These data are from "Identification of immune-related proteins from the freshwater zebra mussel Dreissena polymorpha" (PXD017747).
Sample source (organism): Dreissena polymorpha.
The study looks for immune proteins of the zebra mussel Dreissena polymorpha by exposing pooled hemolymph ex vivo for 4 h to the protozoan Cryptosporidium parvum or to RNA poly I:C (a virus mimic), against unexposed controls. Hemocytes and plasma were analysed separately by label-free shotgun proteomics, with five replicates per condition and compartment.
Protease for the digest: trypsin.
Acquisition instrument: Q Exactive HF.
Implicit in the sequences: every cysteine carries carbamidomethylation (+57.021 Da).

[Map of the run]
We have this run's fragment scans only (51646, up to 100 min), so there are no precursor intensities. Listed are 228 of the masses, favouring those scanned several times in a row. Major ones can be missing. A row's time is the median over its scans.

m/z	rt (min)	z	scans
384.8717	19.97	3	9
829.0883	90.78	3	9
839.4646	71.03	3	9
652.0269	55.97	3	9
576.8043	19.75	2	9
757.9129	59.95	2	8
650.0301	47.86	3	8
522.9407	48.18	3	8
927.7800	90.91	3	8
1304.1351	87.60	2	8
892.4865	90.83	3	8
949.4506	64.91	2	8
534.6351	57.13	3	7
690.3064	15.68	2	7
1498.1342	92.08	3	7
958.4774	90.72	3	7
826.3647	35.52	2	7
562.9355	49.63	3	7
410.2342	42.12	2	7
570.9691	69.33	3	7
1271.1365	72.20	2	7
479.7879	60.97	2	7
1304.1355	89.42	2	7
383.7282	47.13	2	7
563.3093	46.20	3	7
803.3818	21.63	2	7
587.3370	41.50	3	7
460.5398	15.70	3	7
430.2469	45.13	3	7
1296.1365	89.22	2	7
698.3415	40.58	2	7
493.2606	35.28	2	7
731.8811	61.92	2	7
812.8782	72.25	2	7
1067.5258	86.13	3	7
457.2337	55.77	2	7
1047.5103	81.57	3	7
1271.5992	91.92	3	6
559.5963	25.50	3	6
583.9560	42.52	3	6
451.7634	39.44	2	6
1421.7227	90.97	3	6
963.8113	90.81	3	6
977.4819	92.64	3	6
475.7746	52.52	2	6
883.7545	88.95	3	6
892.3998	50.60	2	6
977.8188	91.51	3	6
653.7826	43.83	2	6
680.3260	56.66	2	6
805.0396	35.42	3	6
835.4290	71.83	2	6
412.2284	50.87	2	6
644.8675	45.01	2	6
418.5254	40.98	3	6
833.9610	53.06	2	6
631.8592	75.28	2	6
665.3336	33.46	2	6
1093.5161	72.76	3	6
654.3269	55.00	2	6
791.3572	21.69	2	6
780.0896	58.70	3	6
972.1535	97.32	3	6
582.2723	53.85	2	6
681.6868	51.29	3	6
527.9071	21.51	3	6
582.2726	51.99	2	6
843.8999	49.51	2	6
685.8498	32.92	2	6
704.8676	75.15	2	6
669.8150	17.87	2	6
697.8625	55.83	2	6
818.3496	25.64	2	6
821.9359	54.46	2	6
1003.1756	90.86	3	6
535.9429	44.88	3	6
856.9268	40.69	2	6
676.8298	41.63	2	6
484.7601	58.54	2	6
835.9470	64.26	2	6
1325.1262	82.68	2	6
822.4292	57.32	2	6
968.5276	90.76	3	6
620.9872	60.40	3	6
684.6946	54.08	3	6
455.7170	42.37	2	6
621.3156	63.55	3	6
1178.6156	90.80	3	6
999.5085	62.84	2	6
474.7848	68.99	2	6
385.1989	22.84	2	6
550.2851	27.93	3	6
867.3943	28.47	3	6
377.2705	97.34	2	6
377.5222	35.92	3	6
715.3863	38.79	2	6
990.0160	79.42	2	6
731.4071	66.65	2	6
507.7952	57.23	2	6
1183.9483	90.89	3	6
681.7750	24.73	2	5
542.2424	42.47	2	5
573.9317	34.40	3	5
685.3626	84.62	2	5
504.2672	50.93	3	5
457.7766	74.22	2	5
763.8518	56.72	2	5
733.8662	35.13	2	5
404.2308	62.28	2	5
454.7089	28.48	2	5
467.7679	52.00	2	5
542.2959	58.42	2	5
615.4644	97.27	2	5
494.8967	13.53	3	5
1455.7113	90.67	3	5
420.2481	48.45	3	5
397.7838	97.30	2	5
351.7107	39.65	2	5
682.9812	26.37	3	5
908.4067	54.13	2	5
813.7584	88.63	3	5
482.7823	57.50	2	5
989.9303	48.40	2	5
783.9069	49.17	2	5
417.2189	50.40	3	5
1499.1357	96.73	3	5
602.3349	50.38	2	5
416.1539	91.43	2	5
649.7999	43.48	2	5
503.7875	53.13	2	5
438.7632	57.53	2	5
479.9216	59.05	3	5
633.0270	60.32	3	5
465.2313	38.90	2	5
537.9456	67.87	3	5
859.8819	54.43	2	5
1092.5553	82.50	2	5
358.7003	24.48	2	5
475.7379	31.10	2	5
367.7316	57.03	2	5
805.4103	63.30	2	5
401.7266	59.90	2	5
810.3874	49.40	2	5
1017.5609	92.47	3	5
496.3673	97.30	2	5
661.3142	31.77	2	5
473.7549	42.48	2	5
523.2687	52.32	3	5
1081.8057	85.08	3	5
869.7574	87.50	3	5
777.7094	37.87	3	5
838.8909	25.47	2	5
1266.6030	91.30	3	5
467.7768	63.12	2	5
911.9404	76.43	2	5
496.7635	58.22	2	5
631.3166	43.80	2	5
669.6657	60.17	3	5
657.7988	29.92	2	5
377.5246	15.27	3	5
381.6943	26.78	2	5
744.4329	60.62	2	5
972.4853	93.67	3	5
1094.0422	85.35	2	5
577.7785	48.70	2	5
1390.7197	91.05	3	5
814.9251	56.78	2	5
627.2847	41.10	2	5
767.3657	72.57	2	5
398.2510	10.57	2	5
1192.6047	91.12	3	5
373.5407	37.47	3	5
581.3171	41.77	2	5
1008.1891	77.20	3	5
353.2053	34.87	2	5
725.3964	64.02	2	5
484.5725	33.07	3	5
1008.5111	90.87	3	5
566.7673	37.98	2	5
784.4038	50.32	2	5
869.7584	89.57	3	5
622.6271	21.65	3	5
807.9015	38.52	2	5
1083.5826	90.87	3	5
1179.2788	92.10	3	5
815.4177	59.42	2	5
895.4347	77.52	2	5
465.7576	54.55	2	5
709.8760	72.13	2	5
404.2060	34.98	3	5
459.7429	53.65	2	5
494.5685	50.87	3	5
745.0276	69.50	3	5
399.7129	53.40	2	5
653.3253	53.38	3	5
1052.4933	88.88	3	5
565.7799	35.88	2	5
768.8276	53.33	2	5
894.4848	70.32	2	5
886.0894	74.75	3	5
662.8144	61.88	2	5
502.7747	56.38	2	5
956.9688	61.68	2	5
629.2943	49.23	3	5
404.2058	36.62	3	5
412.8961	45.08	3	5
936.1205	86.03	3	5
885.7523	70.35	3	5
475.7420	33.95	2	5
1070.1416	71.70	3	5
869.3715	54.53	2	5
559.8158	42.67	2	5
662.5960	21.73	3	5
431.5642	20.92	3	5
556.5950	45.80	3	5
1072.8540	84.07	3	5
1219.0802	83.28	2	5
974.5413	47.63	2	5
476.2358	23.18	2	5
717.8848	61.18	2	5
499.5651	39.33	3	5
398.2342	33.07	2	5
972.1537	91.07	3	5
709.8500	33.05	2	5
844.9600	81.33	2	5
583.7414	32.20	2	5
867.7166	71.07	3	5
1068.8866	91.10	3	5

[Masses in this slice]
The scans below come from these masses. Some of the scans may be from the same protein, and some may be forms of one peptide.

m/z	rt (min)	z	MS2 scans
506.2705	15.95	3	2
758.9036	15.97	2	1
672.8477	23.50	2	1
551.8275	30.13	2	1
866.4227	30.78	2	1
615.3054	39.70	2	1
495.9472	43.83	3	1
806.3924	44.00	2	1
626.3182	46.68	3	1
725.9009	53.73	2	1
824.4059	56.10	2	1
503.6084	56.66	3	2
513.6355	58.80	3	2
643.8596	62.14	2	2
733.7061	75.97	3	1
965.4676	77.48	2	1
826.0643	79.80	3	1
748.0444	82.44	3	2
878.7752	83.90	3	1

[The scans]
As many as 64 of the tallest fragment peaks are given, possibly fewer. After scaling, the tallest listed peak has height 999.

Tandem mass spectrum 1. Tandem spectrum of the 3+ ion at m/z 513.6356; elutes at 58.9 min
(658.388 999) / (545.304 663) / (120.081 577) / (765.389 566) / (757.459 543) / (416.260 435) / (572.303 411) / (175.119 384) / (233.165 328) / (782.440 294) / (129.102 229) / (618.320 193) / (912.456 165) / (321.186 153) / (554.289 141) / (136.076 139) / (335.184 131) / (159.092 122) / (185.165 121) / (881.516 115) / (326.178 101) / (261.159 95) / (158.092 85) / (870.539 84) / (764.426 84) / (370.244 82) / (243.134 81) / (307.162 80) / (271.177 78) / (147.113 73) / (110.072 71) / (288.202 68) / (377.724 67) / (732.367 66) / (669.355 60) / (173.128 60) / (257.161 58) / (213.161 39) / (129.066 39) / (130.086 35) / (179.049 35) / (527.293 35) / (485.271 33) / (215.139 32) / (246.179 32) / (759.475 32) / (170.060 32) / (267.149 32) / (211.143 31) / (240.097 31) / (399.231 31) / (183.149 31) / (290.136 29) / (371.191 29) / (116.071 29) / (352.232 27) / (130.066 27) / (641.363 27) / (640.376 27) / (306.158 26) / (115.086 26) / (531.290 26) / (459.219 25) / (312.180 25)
Peak labels: 658.388 [y5], 545.304 [y4], 120.081 [b3-H2O²⁺], 757.459 [y6], 416.260 [y3], 572.303 [b6], 175.119 [y1], 782.440 [b8], 321.186 [y5-NH3²⁺], 554.289 [b6-H2O], 335.184 [b7²⁺], 185.165 [LV-CO internal], 881.516 [b9], 326.178 [b7-H2O²⁺], 158.092 [y1-NH3], 870.539 [y7], 764.426 [b8-H2O], 370.244 [b4], 243.134 [LE internal], 271.177 [y2-NH3], 288.202 [y2], 669.355 [b7], 257.161 [b3], 213.161 [LV internal], 129.066 [b2], 527.293 [y4-H2O], 485.271 [b5], 215.139 [LE-CO internal], 211.143 [PL internal], 399.231 [y3-NH3], 183.149 [PL-CO internal], 371.191 [LEQ internal], 352.232 [b4-H2O], 641.363 [y5-NH3], 640.376 [y5-H2O]
Candidate: AGKIDSPLVLEQLR
Confidence: firm, 99%
Protein: Myosin motor domain-containing protein (DPMN_026642, A0A9D4RDQ0)

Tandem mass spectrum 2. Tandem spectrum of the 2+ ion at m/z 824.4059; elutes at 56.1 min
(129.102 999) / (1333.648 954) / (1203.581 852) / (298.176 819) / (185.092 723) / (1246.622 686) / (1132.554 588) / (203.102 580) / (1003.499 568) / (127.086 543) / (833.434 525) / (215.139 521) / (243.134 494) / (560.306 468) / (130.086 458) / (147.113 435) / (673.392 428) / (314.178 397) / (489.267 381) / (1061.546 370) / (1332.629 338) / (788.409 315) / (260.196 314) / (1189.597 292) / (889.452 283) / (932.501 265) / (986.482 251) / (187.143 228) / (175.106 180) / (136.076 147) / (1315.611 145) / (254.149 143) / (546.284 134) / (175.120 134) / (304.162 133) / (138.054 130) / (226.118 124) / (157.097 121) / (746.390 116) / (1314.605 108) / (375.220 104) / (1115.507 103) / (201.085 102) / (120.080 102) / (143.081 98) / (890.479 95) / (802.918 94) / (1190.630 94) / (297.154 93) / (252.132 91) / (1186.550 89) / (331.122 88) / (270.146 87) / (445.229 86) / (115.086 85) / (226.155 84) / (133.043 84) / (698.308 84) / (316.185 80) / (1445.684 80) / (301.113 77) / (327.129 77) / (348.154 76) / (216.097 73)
Peak labels: 129.102 [y1-H2O], 1203.581 [y11], 298.176 [b3-H2O], 185.092 [b2-H2O], 1132.554 [y10], 203.102 [b2], 1003.499 [y9], 215.139 [TL internal], 243.134 [LE internal], 560.306 [y5], 130.086 [y1-NH3], 147.113 [y1], 673.392 [y6], 489.267 [y4], 1332.629 [y12], 788.409 [y7], 260.196 [y2], 889.452 [y8], 986.482 [y9-NH3], 187.143 [TL-CO internal], 175.106 [a2], 1315.611 [y12-NH3], 1314.605 [y12-H2O], 375.220 [y3], 1115.507 [y10-NH3], 201.085 [EA internal], 1186.550 [y11-NH3], 331.122 [NTD internal], 445.229 [b4], 316.185 [b3], 1445.684 [y13], 301.113 [AND internal], 216.097 [NT internal]
Candidate: TTLEAENTDLANDLK
Confidence: firm, 99%
Protein: Myosin motor domain-containing protein (DPMN_026642, A0A9D4RDQ0)

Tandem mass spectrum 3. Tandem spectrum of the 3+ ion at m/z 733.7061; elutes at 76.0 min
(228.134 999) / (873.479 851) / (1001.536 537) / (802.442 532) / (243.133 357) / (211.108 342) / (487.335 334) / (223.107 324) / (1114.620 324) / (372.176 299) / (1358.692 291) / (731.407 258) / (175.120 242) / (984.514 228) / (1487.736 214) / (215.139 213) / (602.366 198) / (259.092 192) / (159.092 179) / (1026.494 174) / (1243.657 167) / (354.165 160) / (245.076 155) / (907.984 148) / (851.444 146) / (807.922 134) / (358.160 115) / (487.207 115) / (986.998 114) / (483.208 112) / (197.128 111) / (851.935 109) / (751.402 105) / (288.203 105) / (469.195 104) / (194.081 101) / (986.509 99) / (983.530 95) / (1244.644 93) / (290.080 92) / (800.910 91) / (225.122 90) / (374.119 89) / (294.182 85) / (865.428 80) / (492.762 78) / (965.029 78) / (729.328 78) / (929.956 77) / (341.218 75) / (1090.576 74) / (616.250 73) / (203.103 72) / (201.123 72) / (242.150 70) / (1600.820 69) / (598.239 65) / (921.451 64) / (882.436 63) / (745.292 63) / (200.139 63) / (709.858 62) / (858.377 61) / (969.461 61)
Peak labels: 228.134 [b2], 873.479 [y8], 1001.536 [y9], 802.442 [y7], 243.133 [IE internal], 211.108 [b2-NH3], 487.335 [y4], 1114.620 [y10], 372.176 [IEE internal], 1358.692 [y12], 731.407 [y6], 175.120 [y1], 984.514 [y9-NH3], 1487.736 [y13], 215.139 [IE-CO internal], 602.366 [y5], 259.092 [EE internal], 1243.657 [y11], 354.165 [IEE-H2O internal], 245.076 [ED internal], 358.160 [LED internal], 487.207 [ELED internal], 288.203 [y2], 983.530 [y9-H2O], 800.910 [y14²⁺], 225.122 [IE-H2O internal], 374.119 [EDE internal], 865.428 [y15²⁺], 492.762 [y9-NH3²⁺], 929.956 [y16²⁺], 341.218 [b3], 242.150 [QI internal], 1600.820 [y14], 921.451 [y16-NH3²⁺], 200.139 [a2]
Candidate: VQIEELEDELQAAEDAKLR
Confidence: good, 90%
Protein: Myosin motor domain-containing protein (DPMN_026642, A0A9D4RDQ0)

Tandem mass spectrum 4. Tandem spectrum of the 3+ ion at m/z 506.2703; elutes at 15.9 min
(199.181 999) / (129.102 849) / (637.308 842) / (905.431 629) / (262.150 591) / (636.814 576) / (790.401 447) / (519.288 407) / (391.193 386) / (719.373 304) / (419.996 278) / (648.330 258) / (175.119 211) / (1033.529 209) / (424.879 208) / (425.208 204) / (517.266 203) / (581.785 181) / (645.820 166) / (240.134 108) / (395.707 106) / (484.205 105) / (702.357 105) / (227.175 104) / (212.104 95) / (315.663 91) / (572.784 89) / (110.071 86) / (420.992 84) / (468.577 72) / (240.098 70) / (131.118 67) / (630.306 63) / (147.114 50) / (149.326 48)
Peak labels: 199.181 [a2], 637.308 [y11-NH3²⁺], 905.431 [y8], 262.150 [y2], 636.814 [y11-H2O²⁺], 790.401 [y7], 519.288 [y4], 391.193 [y3], 719.373 [y6], 648.330 [y5], 175.119 [y1], 1033.529 [y9], 517.266 [y9²⁺], 581.785 [y10²⁺], 645.820 [y11²⁺], 395.707 [y7²⁺], 702.357 [y12²⁺], 227.175 [b2], 315.663 [y5-H2O²⁺], 572.784 [y10-H2O²⁺], 468.577 [y12³⁺]
Candidate: LLQEKDAAEKESR
Confidence: firm, 99%
Protein: Myosin motor domain-containing protein (DPMN_026642, A0A9D4RDQ0)

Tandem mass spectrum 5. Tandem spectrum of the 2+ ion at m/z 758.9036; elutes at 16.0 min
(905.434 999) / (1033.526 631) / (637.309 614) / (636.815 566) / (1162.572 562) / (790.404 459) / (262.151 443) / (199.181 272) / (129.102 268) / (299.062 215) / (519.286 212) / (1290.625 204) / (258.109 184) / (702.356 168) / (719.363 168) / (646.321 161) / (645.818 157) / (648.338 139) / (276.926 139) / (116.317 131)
Same neutral mass as scan 4, in a different charge state and at about the same time. The peaks in common include that scan's y4, y5, y6, y7, y8, y9, y11²⁺ and y12²⁺.
Peak labels: 905.434 [y8], 1033.526 [y9], 637.309 [y11-NH3²⁺], 636.815 [y11-H2O²⁺], 1162.572 [y10], 790.404 [y7], 262.151 [y2], 199.181 [a2], 519.286 [y4], 1290.625 [y11], 258.109 [QE internal], 702.356 [y12²⁺], 719.363 [y6], 646.321 [y11²⁺ 13C], 645.818 [y11²⁺], 648.338 [y5]
Candidate: LLQEKDAAEKESR
Confidence: firm, 99%
Protein: Myosin motor domain-containing protein (DPMN_026642, A0A9D4RDQ0)

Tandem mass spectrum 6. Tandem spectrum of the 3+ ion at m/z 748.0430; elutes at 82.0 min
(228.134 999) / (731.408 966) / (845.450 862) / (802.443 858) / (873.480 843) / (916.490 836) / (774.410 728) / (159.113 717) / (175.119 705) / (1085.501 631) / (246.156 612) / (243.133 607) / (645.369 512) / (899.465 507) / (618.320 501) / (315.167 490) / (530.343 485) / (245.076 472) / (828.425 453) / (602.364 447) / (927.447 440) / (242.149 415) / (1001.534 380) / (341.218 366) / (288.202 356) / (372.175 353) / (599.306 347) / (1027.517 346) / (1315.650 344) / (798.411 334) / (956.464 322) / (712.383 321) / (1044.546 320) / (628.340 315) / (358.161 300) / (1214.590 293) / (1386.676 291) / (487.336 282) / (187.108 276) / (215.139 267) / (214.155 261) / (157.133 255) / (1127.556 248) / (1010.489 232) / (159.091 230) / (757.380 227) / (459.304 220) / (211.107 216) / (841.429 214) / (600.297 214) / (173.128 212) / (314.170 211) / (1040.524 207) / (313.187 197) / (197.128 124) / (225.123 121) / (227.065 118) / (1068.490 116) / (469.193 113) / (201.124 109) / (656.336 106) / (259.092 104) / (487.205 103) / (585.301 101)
Compared with scan 3, this peptide measures about 43.01 Da heavier. The peaks in common include that scan's b2, b3, y1 and y2. Shifted by that mass: that scan's y4 to 530.343, y5 to 645.369, y6 to 774.410, y7 to 845.450, y8 to 916.490.
Peak labels: 228.134 [b2], 845.450 [y7], 916.490 [y8], 774.410 [y6], 175.119 [y1], 1085.501 [b9], 243.133 [IE internal], 645.369 [y5], 899.465 [y8-NH3], 530.343 [y4], 245.076 [ED internal], 828.425 [y7-NH3], 242.149 [QI internal], 341.218 [b3], 288.202 [y2], 372.175 [IEE internal], 599.306 [b5], 1027.517 [y9-NH3], 956.464 [b8], 712.383 [b6], 1044.546 [y9], 628.340 [y5-NH3], 358.161 [LED internal], 215.139 [IE-CO internal], 214.155 [QI-CO internal], 757.380 [y6-NH3], 459.304 [y3], 211.107 [b2-NH3], 841.429 [b7], 313.187 [LQA internal], 225.123 [IE-H2O internal], 227.065 [ED-H2O internal], 259.092 [EE internal], 487.205 [ELED internal]
Candidate: VQIEELEDELQAAEDAK(carb)LR
Confidence: good, 90%
Protein: Myosin motor domain-containing protein (DPMN_026642, A0A9D4RDQ0)

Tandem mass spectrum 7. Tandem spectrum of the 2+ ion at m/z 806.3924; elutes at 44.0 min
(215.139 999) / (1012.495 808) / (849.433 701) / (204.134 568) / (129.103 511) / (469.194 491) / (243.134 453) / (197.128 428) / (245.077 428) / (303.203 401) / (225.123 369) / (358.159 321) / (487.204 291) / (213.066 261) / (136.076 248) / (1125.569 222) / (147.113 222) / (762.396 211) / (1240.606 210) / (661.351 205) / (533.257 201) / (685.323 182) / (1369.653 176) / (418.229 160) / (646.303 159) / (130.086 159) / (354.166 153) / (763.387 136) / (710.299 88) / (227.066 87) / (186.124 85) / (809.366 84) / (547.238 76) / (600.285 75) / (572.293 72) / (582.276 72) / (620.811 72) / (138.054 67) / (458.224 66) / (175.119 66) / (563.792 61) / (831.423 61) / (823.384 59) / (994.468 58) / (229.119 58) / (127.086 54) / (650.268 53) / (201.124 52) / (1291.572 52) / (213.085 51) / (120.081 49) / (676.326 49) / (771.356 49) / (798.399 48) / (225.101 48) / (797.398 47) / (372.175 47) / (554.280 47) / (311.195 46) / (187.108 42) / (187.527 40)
Peak labels: 215.139 [a2], 1012.495 [y9], 849.433 [y8], 204.134 [y2], 129.103 [y1-H2O], 469.194 [b4-H2O], 243.134 [b2], 245.077 [ED internal], 303.203 [y3], 225.123 [b2-H2O], 358.159 [LED internal], 487.204 [b4], 136.076 [immonium Y], 1125.569 [y10], 147.113 [y1], 762.396 [y7], 1240.606 [y11], 661.351 [y6], 533.257 [y5], 685.323 [y12²⁺], 1369.653 [y12], 418.229 [y4], 130.086 [y1-NH3], 354.166 [b3-H2O], 227.066 [ED-H2O internal], 186.124 [y2-H2O], 600.285 [b5], 572.293 [a5], 582.276 [b5-H2O], 620.811 [y11²⁺], 458.224 [KDDV internal], 831.423 [y8-H2O], 229.119 [DL internal], 201.124 [DL-CO internal], 1291.572 [b11-H2O], 676.326 [y12-H2O²⁺], 372.175 [b3], 554.280 [y10-H2O²⁺], 187.108 [y2-NH3]
Candidate: ELEDLYSTKDDVGK
Confidence: firm, 99%
Protein: Myosin motor domain-containing protein (DPMN_026642, A0A9D4RDQ0)

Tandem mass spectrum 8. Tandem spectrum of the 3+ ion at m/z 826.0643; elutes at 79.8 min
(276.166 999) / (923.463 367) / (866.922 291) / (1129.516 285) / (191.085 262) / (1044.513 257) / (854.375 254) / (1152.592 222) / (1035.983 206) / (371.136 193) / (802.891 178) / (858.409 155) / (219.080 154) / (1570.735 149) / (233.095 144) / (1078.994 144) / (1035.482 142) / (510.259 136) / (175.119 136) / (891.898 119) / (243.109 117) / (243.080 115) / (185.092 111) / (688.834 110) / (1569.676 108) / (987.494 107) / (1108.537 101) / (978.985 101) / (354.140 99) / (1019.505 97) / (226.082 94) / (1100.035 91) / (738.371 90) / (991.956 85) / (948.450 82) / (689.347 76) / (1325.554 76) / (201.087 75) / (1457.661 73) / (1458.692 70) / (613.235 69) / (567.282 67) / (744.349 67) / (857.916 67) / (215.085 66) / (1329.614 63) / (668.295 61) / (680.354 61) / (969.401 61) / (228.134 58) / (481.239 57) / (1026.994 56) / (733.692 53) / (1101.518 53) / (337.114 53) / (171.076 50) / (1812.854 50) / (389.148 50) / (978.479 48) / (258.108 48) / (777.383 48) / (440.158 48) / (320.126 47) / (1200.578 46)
Peak labels: 276.166 [y2], 923.463 [y15²⁺], 866.922 [y14²⁺], 1044.513 [y17²⁺], 854.375 [b7-H2O], 371.136 [b3-H2O], 802.891 [y13²⁺], 858.409 [y14-NH3²⁺], 1570.735 [b13], 233.095 [a2], 510.259 [y8²⁺], 175.119 [y1], 243.109 [QN internal], 243.080 [b2-H2O], 688.834 [y11²⁺], 987.494 [y16²⁺], 1108.537 [y18²⁺], 978.985 [y16-NH3²⁺], 1019.505 [y8], 1100.035 [y18-NH3²⁺], 738.371 [y12²⁺], 1457.661 [b12], 1458.692 [y12-NH3], 613.235 [b5-H2O], 857.916 [y14-H2O²⁺], 389.148 [b3], 978.479 [y16-H2O²⁺], 258.108 [QE internal], 777.383 [y6]
Candidate: EMQNQLQEVLEDLETERDTR
Confidence: good, 90%
Protein: Myosin motor domain-containing protein (DPMN_026642, A0A9D4RDQ0)

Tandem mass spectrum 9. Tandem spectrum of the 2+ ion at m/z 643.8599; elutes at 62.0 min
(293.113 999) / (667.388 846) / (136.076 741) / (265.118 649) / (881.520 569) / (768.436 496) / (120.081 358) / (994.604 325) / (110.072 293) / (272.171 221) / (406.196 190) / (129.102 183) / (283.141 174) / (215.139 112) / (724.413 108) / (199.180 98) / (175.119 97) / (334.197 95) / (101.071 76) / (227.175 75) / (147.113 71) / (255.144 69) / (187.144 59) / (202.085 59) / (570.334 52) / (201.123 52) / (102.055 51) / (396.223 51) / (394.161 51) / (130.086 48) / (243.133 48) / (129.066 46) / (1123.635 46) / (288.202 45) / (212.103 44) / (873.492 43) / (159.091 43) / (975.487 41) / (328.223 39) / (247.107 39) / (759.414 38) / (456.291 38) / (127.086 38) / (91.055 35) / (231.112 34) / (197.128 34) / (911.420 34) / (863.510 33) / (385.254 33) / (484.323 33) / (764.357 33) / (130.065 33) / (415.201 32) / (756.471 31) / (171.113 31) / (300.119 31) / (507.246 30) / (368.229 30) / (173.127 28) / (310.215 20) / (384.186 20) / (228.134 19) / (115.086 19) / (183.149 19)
Peak labels: 293.113 [b2], 667.388 [y6], 136.076 [immonium Y], 265.118 [a2], 881.520 [y8], 768.436 [y7], 994.604 [y9], 272.171 [y2], 406.196 [b3], 283.141 [PNA internal], 215.139 [LT internal], 199.180 [IL-CO internal], 175.119 [y1], 334.197 [y6²⁺], 227.175 [IL internal], 255.144 [y2-NH3], 187.144 [LT-CO internal], 570.334 [y5], 102.055 [immonium E], 396.223 [PNAI internal], 243.133 [EI internal], 212.103 [PN internal], 328.223 [ILT internal], 456.291 [y4], 197.128 [LT-H2O internal], 863.510 [y8-H2O], 385.254 [y3], 368.229 [y3-NH3], 384.186 [TPNA internal]
Candidate: YEILTPNAIPR
Confidence: firm, 99%
Protein: Myosin motor domain-containing protein (DPMN_026642, A0A9D4RDQ0)

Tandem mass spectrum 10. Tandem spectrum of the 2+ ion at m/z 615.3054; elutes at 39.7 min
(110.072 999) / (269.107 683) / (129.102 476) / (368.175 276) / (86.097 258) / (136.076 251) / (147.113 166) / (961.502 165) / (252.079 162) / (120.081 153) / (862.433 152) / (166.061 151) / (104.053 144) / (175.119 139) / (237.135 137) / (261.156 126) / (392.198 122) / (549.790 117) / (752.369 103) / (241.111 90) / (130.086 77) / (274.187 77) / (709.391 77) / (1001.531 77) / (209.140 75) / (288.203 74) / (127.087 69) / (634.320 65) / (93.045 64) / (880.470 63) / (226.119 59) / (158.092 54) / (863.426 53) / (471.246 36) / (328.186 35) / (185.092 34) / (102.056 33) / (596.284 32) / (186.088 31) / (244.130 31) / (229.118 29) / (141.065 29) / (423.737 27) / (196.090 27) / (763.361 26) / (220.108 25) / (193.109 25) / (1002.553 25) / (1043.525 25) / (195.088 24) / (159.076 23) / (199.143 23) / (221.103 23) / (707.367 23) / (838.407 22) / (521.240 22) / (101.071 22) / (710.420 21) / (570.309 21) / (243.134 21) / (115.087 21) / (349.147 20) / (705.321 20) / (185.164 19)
Peak labels: 110.072 [immonium H], 269.107 [b2], 129.102 [y1-H2O], 368.175 [b3], 86.097 [immonium L/I], 147.113 [y1], 961.502 [y8], 862.433 [y7], 104.053 [immonium M], 237.135 [HV internal], 261.156 [y2], 392.198 [y3], 549.790 [y9²⁺], 241.111 [a2], 130.086 [y1-NH3], 209.140 [HV-CO internal], 634.320 [y5], 471.246 [VEIE internal], 328.186 [VVE internal], 102.056 [immonium E], 596.284 [b5], 244.130 [y2-NH3], 229.118 [VE internal], 763.361 [y6], 199.143 [VV internal], 838.407 [b7], 521.240 [y4], 243.134 [EI internal]
Candidate: MHVVEIEMNK
Confidence: firm, 99%
Protein: Myosin motor domain-containing protein (DPMN_026642, A0A9D4RDQ0)

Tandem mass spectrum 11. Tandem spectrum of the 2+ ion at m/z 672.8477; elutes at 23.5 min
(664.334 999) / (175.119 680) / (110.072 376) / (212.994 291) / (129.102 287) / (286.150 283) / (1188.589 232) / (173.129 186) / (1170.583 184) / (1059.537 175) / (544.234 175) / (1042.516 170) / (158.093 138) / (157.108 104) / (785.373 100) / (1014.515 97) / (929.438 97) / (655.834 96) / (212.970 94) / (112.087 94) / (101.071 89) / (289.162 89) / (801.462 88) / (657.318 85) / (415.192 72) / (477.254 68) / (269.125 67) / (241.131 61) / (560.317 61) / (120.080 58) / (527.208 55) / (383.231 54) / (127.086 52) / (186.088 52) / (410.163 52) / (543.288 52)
Peak labels: 664.334 [precursor-NH3²⁺], 175.119 [y1], 286.150 [b2], 1188.589 [y10], 1170.583 [b10], 1059.537 [y9], 544.234 [b4], 1042.516 [b9], 158.093 [y1-NH3], 157.108 [y1-H2O], 785.373 [b6], 1014.515 [a9], 929.438 [b8], 112.087 [immonium R-NH3], 101.071 [immonium Q], 801.462 [y7], 657.318 [b5], 415.192 [b3], 269.125 [b2-NH3], 560.317 [y5], 527.208 [b4-NH3], 186.088 [QG internal], 543.288 [y5-NH3]
Candidate: REEEIQGSLQR
Confidence: firm, 99%
Protein: Myosin motor domain-containing protein (DPMN_026642, A0A9D4RDQ0)

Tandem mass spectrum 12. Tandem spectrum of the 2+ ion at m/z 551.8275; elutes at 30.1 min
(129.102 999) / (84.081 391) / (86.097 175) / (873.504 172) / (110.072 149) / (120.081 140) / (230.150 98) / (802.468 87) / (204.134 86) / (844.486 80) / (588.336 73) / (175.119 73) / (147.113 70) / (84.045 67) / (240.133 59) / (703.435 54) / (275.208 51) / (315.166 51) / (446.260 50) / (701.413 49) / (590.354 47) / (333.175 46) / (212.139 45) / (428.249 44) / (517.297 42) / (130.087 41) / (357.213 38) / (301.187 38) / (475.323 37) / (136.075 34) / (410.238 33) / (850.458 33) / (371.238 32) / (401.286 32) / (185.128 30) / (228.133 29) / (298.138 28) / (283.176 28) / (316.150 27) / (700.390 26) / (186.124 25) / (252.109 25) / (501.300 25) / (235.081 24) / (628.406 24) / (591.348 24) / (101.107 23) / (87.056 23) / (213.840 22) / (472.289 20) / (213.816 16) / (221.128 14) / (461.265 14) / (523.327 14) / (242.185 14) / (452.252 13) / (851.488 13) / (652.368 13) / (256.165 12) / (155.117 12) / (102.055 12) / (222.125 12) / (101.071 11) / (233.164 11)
Peak labels: 129.102 [y1-H2O], 84.081 [immonium K-NH3], 86.097 [immonium L/I], 873.504 [y9], 230.150 [b2], 802.468 [y8], 204.134 [y2], 588.336 [y6], 147.113 [y1], 84.045 [immonium E-H2O], 315.166 [y3-H2O], 446.260 [y4], 701.413 [y7], 333.175 [y3], 212.139 [b2-H2O], 428.249 [y4-H2O], 517.297 [y5], 130.087 [y1-NH3], 357.213 [ATIA internal], 301.187 [b3], 283.176 [b3-H2O], 316.150 [y3-NH3], 186.124 [y2-H2O], 501.300 [y10²⁺], 101.107 [immonium K], 256.165 [IAA internal], 102.055 [immonium E]
Candidate: TKATIAALEGK
Confidence: firm, 99%
Protein: Myosin motor domain-containing protein (DPMN_026642, A0A9D4RDQ0)

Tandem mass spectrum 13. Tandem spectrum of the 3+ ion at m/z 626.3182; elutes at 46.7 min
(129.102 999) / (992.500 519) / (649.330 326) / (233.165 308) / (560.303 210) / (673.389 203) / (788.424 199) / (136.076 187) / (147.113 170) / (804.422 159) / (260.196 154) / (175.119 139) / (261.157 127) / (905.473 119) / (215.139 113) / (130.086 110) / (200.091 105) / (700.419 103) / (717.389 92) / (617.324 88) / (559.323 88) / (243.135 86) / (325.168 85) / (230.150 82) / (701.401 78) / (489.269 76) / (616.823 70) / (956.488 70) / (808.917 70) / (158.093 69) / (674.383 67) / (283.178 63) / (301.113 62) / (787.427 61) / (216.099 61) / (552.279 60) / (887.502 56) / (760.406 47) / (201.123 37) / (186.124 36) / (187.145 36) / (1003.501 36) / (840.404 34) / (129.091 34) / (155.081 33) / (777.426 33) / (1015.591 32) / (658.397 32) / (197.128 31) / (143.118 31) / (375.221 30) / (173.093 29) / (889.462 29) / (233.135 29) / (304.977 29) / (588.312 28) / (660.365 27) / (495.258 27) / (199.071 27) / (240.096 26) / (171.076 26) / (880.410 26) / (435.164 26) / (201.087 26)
Against scan 2, the neutral mass is about 229.14 Da heavier. Shared peaks include that scan's y1, y2, y3, y4, y5, y6, y8 and y9.
Peak labels: 129.102 [y1-H2O], 560.303 [y5], 673.389 [y6], 147.113 [y1], 260.196 [y2], 130.086 [y1-NH3], 230.150 [b2], 489.269 [y4], 301.113 [AND internal], 1003.501 [y9], 375.221 [y3], 889.462 [y8]
Candidate: TKTTLEAENTDLANDLK
Confidence: good, 90%
Protein: Myosin motor domain-containing protein (DPMN_026642, A0A9D4RDQ0)

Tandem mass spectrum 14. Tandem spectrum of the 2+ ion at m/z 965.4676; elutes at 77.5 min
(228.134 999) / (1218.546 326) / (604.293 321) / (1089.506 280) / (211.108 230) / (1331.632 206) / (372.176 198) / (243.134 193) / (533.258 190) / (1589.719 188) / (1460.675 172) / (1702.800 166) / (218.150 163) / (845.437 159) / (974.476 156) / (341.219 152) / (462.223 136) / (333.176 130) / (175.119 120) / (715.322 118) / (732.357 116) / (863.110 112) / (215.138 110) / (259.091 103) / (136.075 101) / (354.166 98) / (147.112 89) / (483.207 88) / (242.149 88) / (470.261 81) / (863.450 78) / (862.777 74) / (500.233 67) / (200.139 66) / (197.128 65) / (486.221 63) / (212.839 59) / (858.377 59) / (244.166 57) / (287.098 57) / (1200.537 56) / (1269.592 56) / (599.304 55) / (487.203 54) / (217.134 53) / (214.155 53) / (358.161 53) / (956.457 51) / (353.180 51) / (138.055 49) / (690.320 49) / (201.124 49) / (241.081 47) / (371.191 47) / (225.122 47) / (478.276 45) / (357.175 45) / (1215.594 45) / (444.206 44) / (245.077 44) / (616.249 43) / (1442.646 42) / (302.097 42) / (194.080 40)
Against scan 3, the neutral mass is about 269.18 Da lighter. The peaks in common include that scan's b2 and b3. Shifted by that mass: that scan's y6 to 462.223 (y4 here), y7 to 533.258 (y5 here), y8 to 604.293 (y6 here), y9 to 732.357 (y7 here), y10 to 845.437 (y8 here).
Peak labels: 228.134 [b2], 1218.546 [y11], 604.293 [y6], 1089.506 [y10], 211.108 [b2-NH3], 1331.632 [y12], 372.176 [IEE internal], 243.134 [IE internal], 533.258 [y5], 1589.719 [y14], 1460.675 [y13], 1702.800 [y15], 218.150 [y2], 845.437 [y8], 974.476 [y9], 341.219 [b3], 462.223 [y4], 333.176 [y3], 715.322 [y7-NH3], 732.357 [y7], 215.138 [IE-CO internal], 259.091 [EE internal], 354.166 [IEE-H2O internal], 147.112 [y1], 242.149 [QI internal], 470.261 [b4], 500.233 [QIEE internal], 200.139 [a2], 486.221 [DELQ internal], 1200.537 [y11-H2O], 599.304 [b5], 487.203 [ELED internal], 214.155 [QI-CO internal], 358.161 [LED internal], 956.457 [b8], 353.180 [QIE-H2O internal], 201.124 [y2-NH3], 241.081 [EE-H2O internal], 371.191 [QIE internal], 225.122 [IE-H2O internal], 444.206 [y4-H2O], 245.077 [ED internal]
Candidate: VQIEELEDELQAAEDAK
Confidence: firm, 99%
Protein: Myosin motor domain-containing protein (DPMN_026642, A0A9D4RDQ0)

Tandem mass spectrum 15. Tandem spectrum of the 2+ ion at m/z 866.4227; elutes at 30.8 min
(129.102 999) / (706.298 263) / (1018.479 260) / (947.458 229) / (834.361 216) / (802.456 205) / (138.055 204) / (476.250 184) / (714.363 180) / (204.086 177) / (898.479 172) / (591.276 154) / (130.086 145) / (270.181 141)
Peak labels: 129.102 [y1-H2O], 706.298 [y6], 1018.479 [y9], 947.458 [y8], 834.361 [y7], 476.250 [y4], 714.363 [b6], 898.479 [b8], 591.276 [y5], 130.086 [y1-NH3]
Candidate: KLEEDVAIQDDSNQK
Confidence: good, 90%
Protein: Myosin motor domain-containing protein (DPMN_026642, A0A9D4RDQ0)

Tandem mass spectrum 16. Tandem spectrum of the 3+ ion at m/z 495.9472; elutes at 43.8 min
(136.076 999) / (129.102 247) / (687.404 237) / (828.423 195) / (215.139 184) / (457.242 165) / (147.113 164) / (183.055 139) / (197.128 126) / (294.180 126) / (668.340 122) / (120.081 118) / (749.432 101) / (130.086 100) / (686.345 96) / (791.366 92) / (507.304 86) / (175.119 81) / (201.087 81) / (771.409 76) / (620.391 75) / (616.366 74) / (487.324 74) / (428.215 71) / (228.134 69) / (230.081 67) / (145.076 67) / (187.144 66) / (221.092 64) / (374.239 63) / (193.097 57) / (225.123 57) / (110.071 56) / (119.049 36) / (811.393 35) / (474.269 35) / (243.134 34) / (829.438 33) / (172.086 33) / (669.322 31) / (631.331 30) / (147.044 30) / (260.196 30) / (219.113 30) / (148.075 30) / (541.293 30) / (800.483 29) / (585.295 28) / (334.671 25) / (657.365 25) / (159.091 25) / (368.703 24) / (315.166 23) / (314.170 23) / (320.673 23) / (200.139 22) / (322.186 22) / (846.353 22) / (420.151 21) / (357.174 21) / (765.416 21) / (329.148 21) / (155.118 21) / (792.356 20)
Peak labels: 129.102 [y1-H2O], 687.404 [y6], 457.242 [b4], 147.113 [y1], 668.340 [b6-H2O], 120.081 [b2-H2O²⁺], 130.086 [y1-NH3], 686.345 [b6], 616.366 [y5], 487.324 [y4], 428.215 [AELN internal], 374.239 [y3], 669.322 [b6-NH3], 260.196 [y2], 800.483 [y7], 585.295 [b5], 334.671 [b6-H2O²⁺], 314.170 [LAE internal], 357.174 [ELN internal], 329.148 [QAE internal]
Candidate: KQAEQTLAELNIK
Confidence: firm, 99%
Protein: Myosin motor domain-containing protein (DPMN_026642, A0A9D4RDQ0)

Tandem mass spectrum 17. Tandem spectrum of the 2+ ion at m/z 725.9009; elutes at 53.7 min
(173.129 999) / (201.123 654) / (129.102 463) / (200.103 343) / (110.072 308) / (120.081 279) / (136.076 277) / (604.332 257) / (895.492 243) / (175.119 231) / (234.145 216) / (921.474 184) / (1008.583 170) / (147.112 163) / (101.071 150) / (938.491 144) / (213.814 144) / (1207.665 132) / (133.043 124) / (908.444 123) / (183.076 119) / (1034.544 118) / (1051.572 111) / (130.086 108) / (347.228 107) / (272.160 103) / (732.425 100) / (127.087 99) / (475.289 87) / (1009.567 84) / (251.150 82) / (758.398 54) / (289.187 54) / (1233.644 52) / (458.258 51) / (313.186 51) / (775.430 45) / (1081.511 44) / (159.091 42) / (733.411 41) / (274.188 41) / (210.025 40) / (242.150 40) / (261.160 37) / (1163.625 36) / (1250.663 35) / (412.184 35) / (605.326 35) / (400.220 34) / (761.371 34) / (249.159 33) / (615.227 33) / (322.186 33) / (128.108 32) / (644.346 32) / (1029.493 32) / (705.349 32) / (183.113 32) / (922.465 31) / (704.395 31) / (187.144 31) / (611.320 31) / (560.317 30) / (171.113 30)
Peak labels: 173.129 [a2], 201.123 [b2], 129.102 [y1-H2O], 200.103 [AQ internal], 136.076 [immonium Y], 604.332 [y5], 234.145 [y2], 921.474 [y7-NH3], 147.112 [y1], 101.071 [immonium Q], 938.491 [y7], 1034.544 [y8-NH3], 1051.572 [y8], 130.086 [y1-NH3], 347.228 [y3], 272.160 [b3], 475.289 [y4], 758.398 [y6-NH3], 1233.644 [y10-NH3], 458.258 [y4-NH3], 313.186 [AQL internal], 775.430 [y6], 242.150 [QL internal], 1250.663 [y10], 400.220 [b4], 183.113 [b2-H2O], 171.113 [VA internal]
Candidate: TVAQLYK(carb)EQLSK
Confidence: good, 90%
Protein: Myosin motor domain-containing protein (DPMN_026642, A0A9D4RDQ0)

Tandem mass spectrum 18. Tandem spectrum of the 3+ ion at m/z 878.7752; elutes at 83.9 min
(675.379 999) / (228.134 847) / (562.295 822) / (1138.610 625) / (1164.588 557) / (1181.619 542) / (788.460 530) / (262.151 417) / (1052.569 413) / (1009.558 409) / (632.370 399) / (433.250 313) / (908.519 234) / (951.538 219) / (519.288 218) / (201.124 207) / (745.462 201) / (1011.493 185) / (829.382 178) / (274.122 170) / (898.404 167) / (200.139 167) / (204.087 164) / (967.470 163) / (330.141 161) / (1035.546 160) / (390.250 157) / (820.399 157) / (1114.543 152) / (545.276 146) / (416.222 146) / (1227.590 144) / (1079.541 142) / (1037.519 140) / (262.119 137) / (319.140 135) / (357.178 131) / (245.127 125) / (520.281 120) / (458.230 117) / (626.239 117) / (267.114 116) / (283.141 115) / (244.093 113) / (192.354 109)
Peak labels: 675.379 [y5], 228.134 [b2], 562.295 [y4], 1164.588 [y9-NH3], 1181.619 [y9], 788.460 [y6], 262.151 [y2], 1052.569 [y8], 433.250 [y3], 951.538 [y7], 201.124 [IS internal], 1011.493 [b9], 898.404 [b8], 200.139 [a2], 330.141 [SGAN internal], 1035.546 [y8-NH3], 545.276 [y4-NH3], 416.222 [y3-NH3], 262.119 [NF internal], 357.178 [NIE internal], 245.127 [y2-NH3]
Candidate: INFDTSGYISGANIETYLLEK(carb)SR
Confidence: good, 90%
Protein: Myosin motor domain-containing protein (DPMN_026642, A0A9D4RDQ0)

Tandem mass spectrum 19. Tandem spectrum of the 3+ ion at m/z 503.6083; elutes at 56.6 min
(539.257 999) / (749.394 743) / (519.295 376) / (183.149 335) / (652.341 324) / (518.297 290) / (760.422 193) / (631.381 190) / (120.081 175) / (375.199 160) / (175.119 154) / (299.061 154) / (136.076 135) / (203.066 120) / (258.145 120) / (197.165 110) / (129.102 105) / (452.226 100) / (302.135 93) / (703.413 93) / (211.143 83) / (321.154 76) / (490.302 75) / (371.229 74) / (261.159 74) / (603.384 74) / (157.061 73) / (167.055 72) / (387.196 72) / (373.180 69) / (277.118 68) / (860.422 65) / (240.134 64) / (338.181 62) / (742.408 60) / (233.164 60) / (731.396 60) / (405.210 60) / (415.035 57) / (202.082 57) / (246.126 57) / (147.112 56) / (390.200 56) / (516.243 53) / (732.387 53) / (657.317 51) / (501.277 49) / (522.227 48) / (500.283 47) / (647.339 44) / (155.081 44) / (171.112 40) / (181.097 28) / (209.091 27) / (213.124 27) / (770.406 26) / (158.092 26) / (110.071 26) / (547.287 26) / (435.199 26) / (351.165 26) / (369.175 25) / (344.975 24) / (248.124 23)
Peak labels: 539.257 [y4], 749.394 [y6], 183.149 [PI-CO internal], 652.341 [y5], 518.297 [b4], 760.422 [b6], 631.381 [b5], 120.081 [immonium F], 375.199 [y6²⁺], 175.119 [y1], 136.076 [immonium Y], 258.145 [b2], 452.226 [y3], 211.143 [PI internal], 321.154 [y2-NH3], 490.302 [a4], 261.159 [FL internal], 603.384 [a5], 277.118 [EF internal], 860.422 [y7-H2O], 240.134 [b2-H2O], 338.181 [y2], 742.408 [b6-H2O], 233.164 [FL-CO internal], 405.210 [b3], 202.082 [SN internal], 390.200 [EFL internal], 522.227 [y4-NH3], 500.283 [b4-H2O], 158.092 [y1-NH3], 435.199 [y3-NH3]
Candidate: KEFLIEPISNYR
Confidence: firm, 99%
Protein: Myosin motor domain-containing protein (DPMN_026642, A0A9D4RDQ0)

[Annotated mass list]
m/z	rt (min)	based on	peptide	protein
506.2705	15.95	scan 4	LLQEKDAAEKESR	Myosin motor domain-containing protein (A0A9D4RDQ0)
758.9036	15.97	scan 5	LLQEKDAAEKESR	Myosin motor domain-containing protein (A0A9D4RDQ0)
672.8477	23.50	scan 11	REEEIQGSLQR	Myosin motor domain-containing protein (A0A9D4RDQ0)
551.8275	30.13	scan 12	TKATIAALEGK	Myosin motor domain-containing protein (A0A9D4RDQ0)
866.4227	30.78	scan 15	KLEEDVAIQDDSNQK	Myosin motor domain-containing protein (A0A9D4RDQ0)
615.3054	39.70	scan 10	MHVVEIEMNK	Myosin motor domain-containing protein (A0A9D4RDQ0)
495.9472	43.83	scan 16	KQAEQTLAELNIK	Myosin motor domain-containing protein (A0A9D4RDQ0)
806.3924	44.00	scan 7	ELEDLYSTKDDVGK	Myosin motor domain-containing protein (A0A9D4RDQ0)
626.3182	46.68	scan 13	TKTTLEAENTDLANDLK	Myosin motor domain-containing protein (A0A9D4RDQ0)
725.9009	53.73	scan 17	TVAQLYK(carb)EQLSK	Myosin motor domain-containing protein (A0A9D4RDQ0)
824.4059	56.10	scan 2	TTLEAENTDLANDLK	Myosin motor domain-containing protein (A0A9D4RDQ0)
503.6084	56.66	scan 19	KEFLIEPISNYR	Myosin motor domain-containing protein (A0A9D4RDQ0)
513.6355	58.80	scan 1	AGKIDSPLVLEQLR	Myosin motor domain-containing protein (A0A9D4RDQ0)
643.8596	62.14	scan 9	YEILTPNAIPR	Myosin motor domain-containing protein (A0A9D4RDQ0)
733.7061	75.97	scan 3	VQIEELEDELQAAEDAKLR	Myosin motor domain-containing protein (A0A9D4RDQ0)
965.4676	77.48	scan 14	VQIEELEDELQAAEDAK	Myosin motor domain-containing protein (A0A9D4RDQ0)
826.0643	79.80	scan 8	EMQNQLQEVLEDLETERDTR	Myosin motor domain-containing protein (A0A9D4RDQ0)
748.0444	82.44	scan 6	VQIEELEDELQAAEDAK(carb)LR	Myosin motor domain-containing protein (A0A9D4RDQ0)
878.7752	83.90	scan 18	INFDTSGYISGANIETYLLEK(carb)SR	Myosin motor domain-containing protein (A0A9D4RDQ0)

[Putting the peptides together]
- Scans 1, 2, 3, 4, 5, 6, 7, 8, 9, 10, 11, 12, 13, 14, 15, 16, 17, 18 and 19: 17 peptides of Myosin motor domain-containing protein (DPMN_026642, A0A9D4RDQ0). These scans cover residues 149-171, 198-209, 545-556, 580-593, 621-631, 747-756, 875-889, 981-991, 1008-1027, 1118-1134, 1148-1160, 1360-1372, 1405-1418, 1439-1457 and 1705-1715 of its 1856 residues.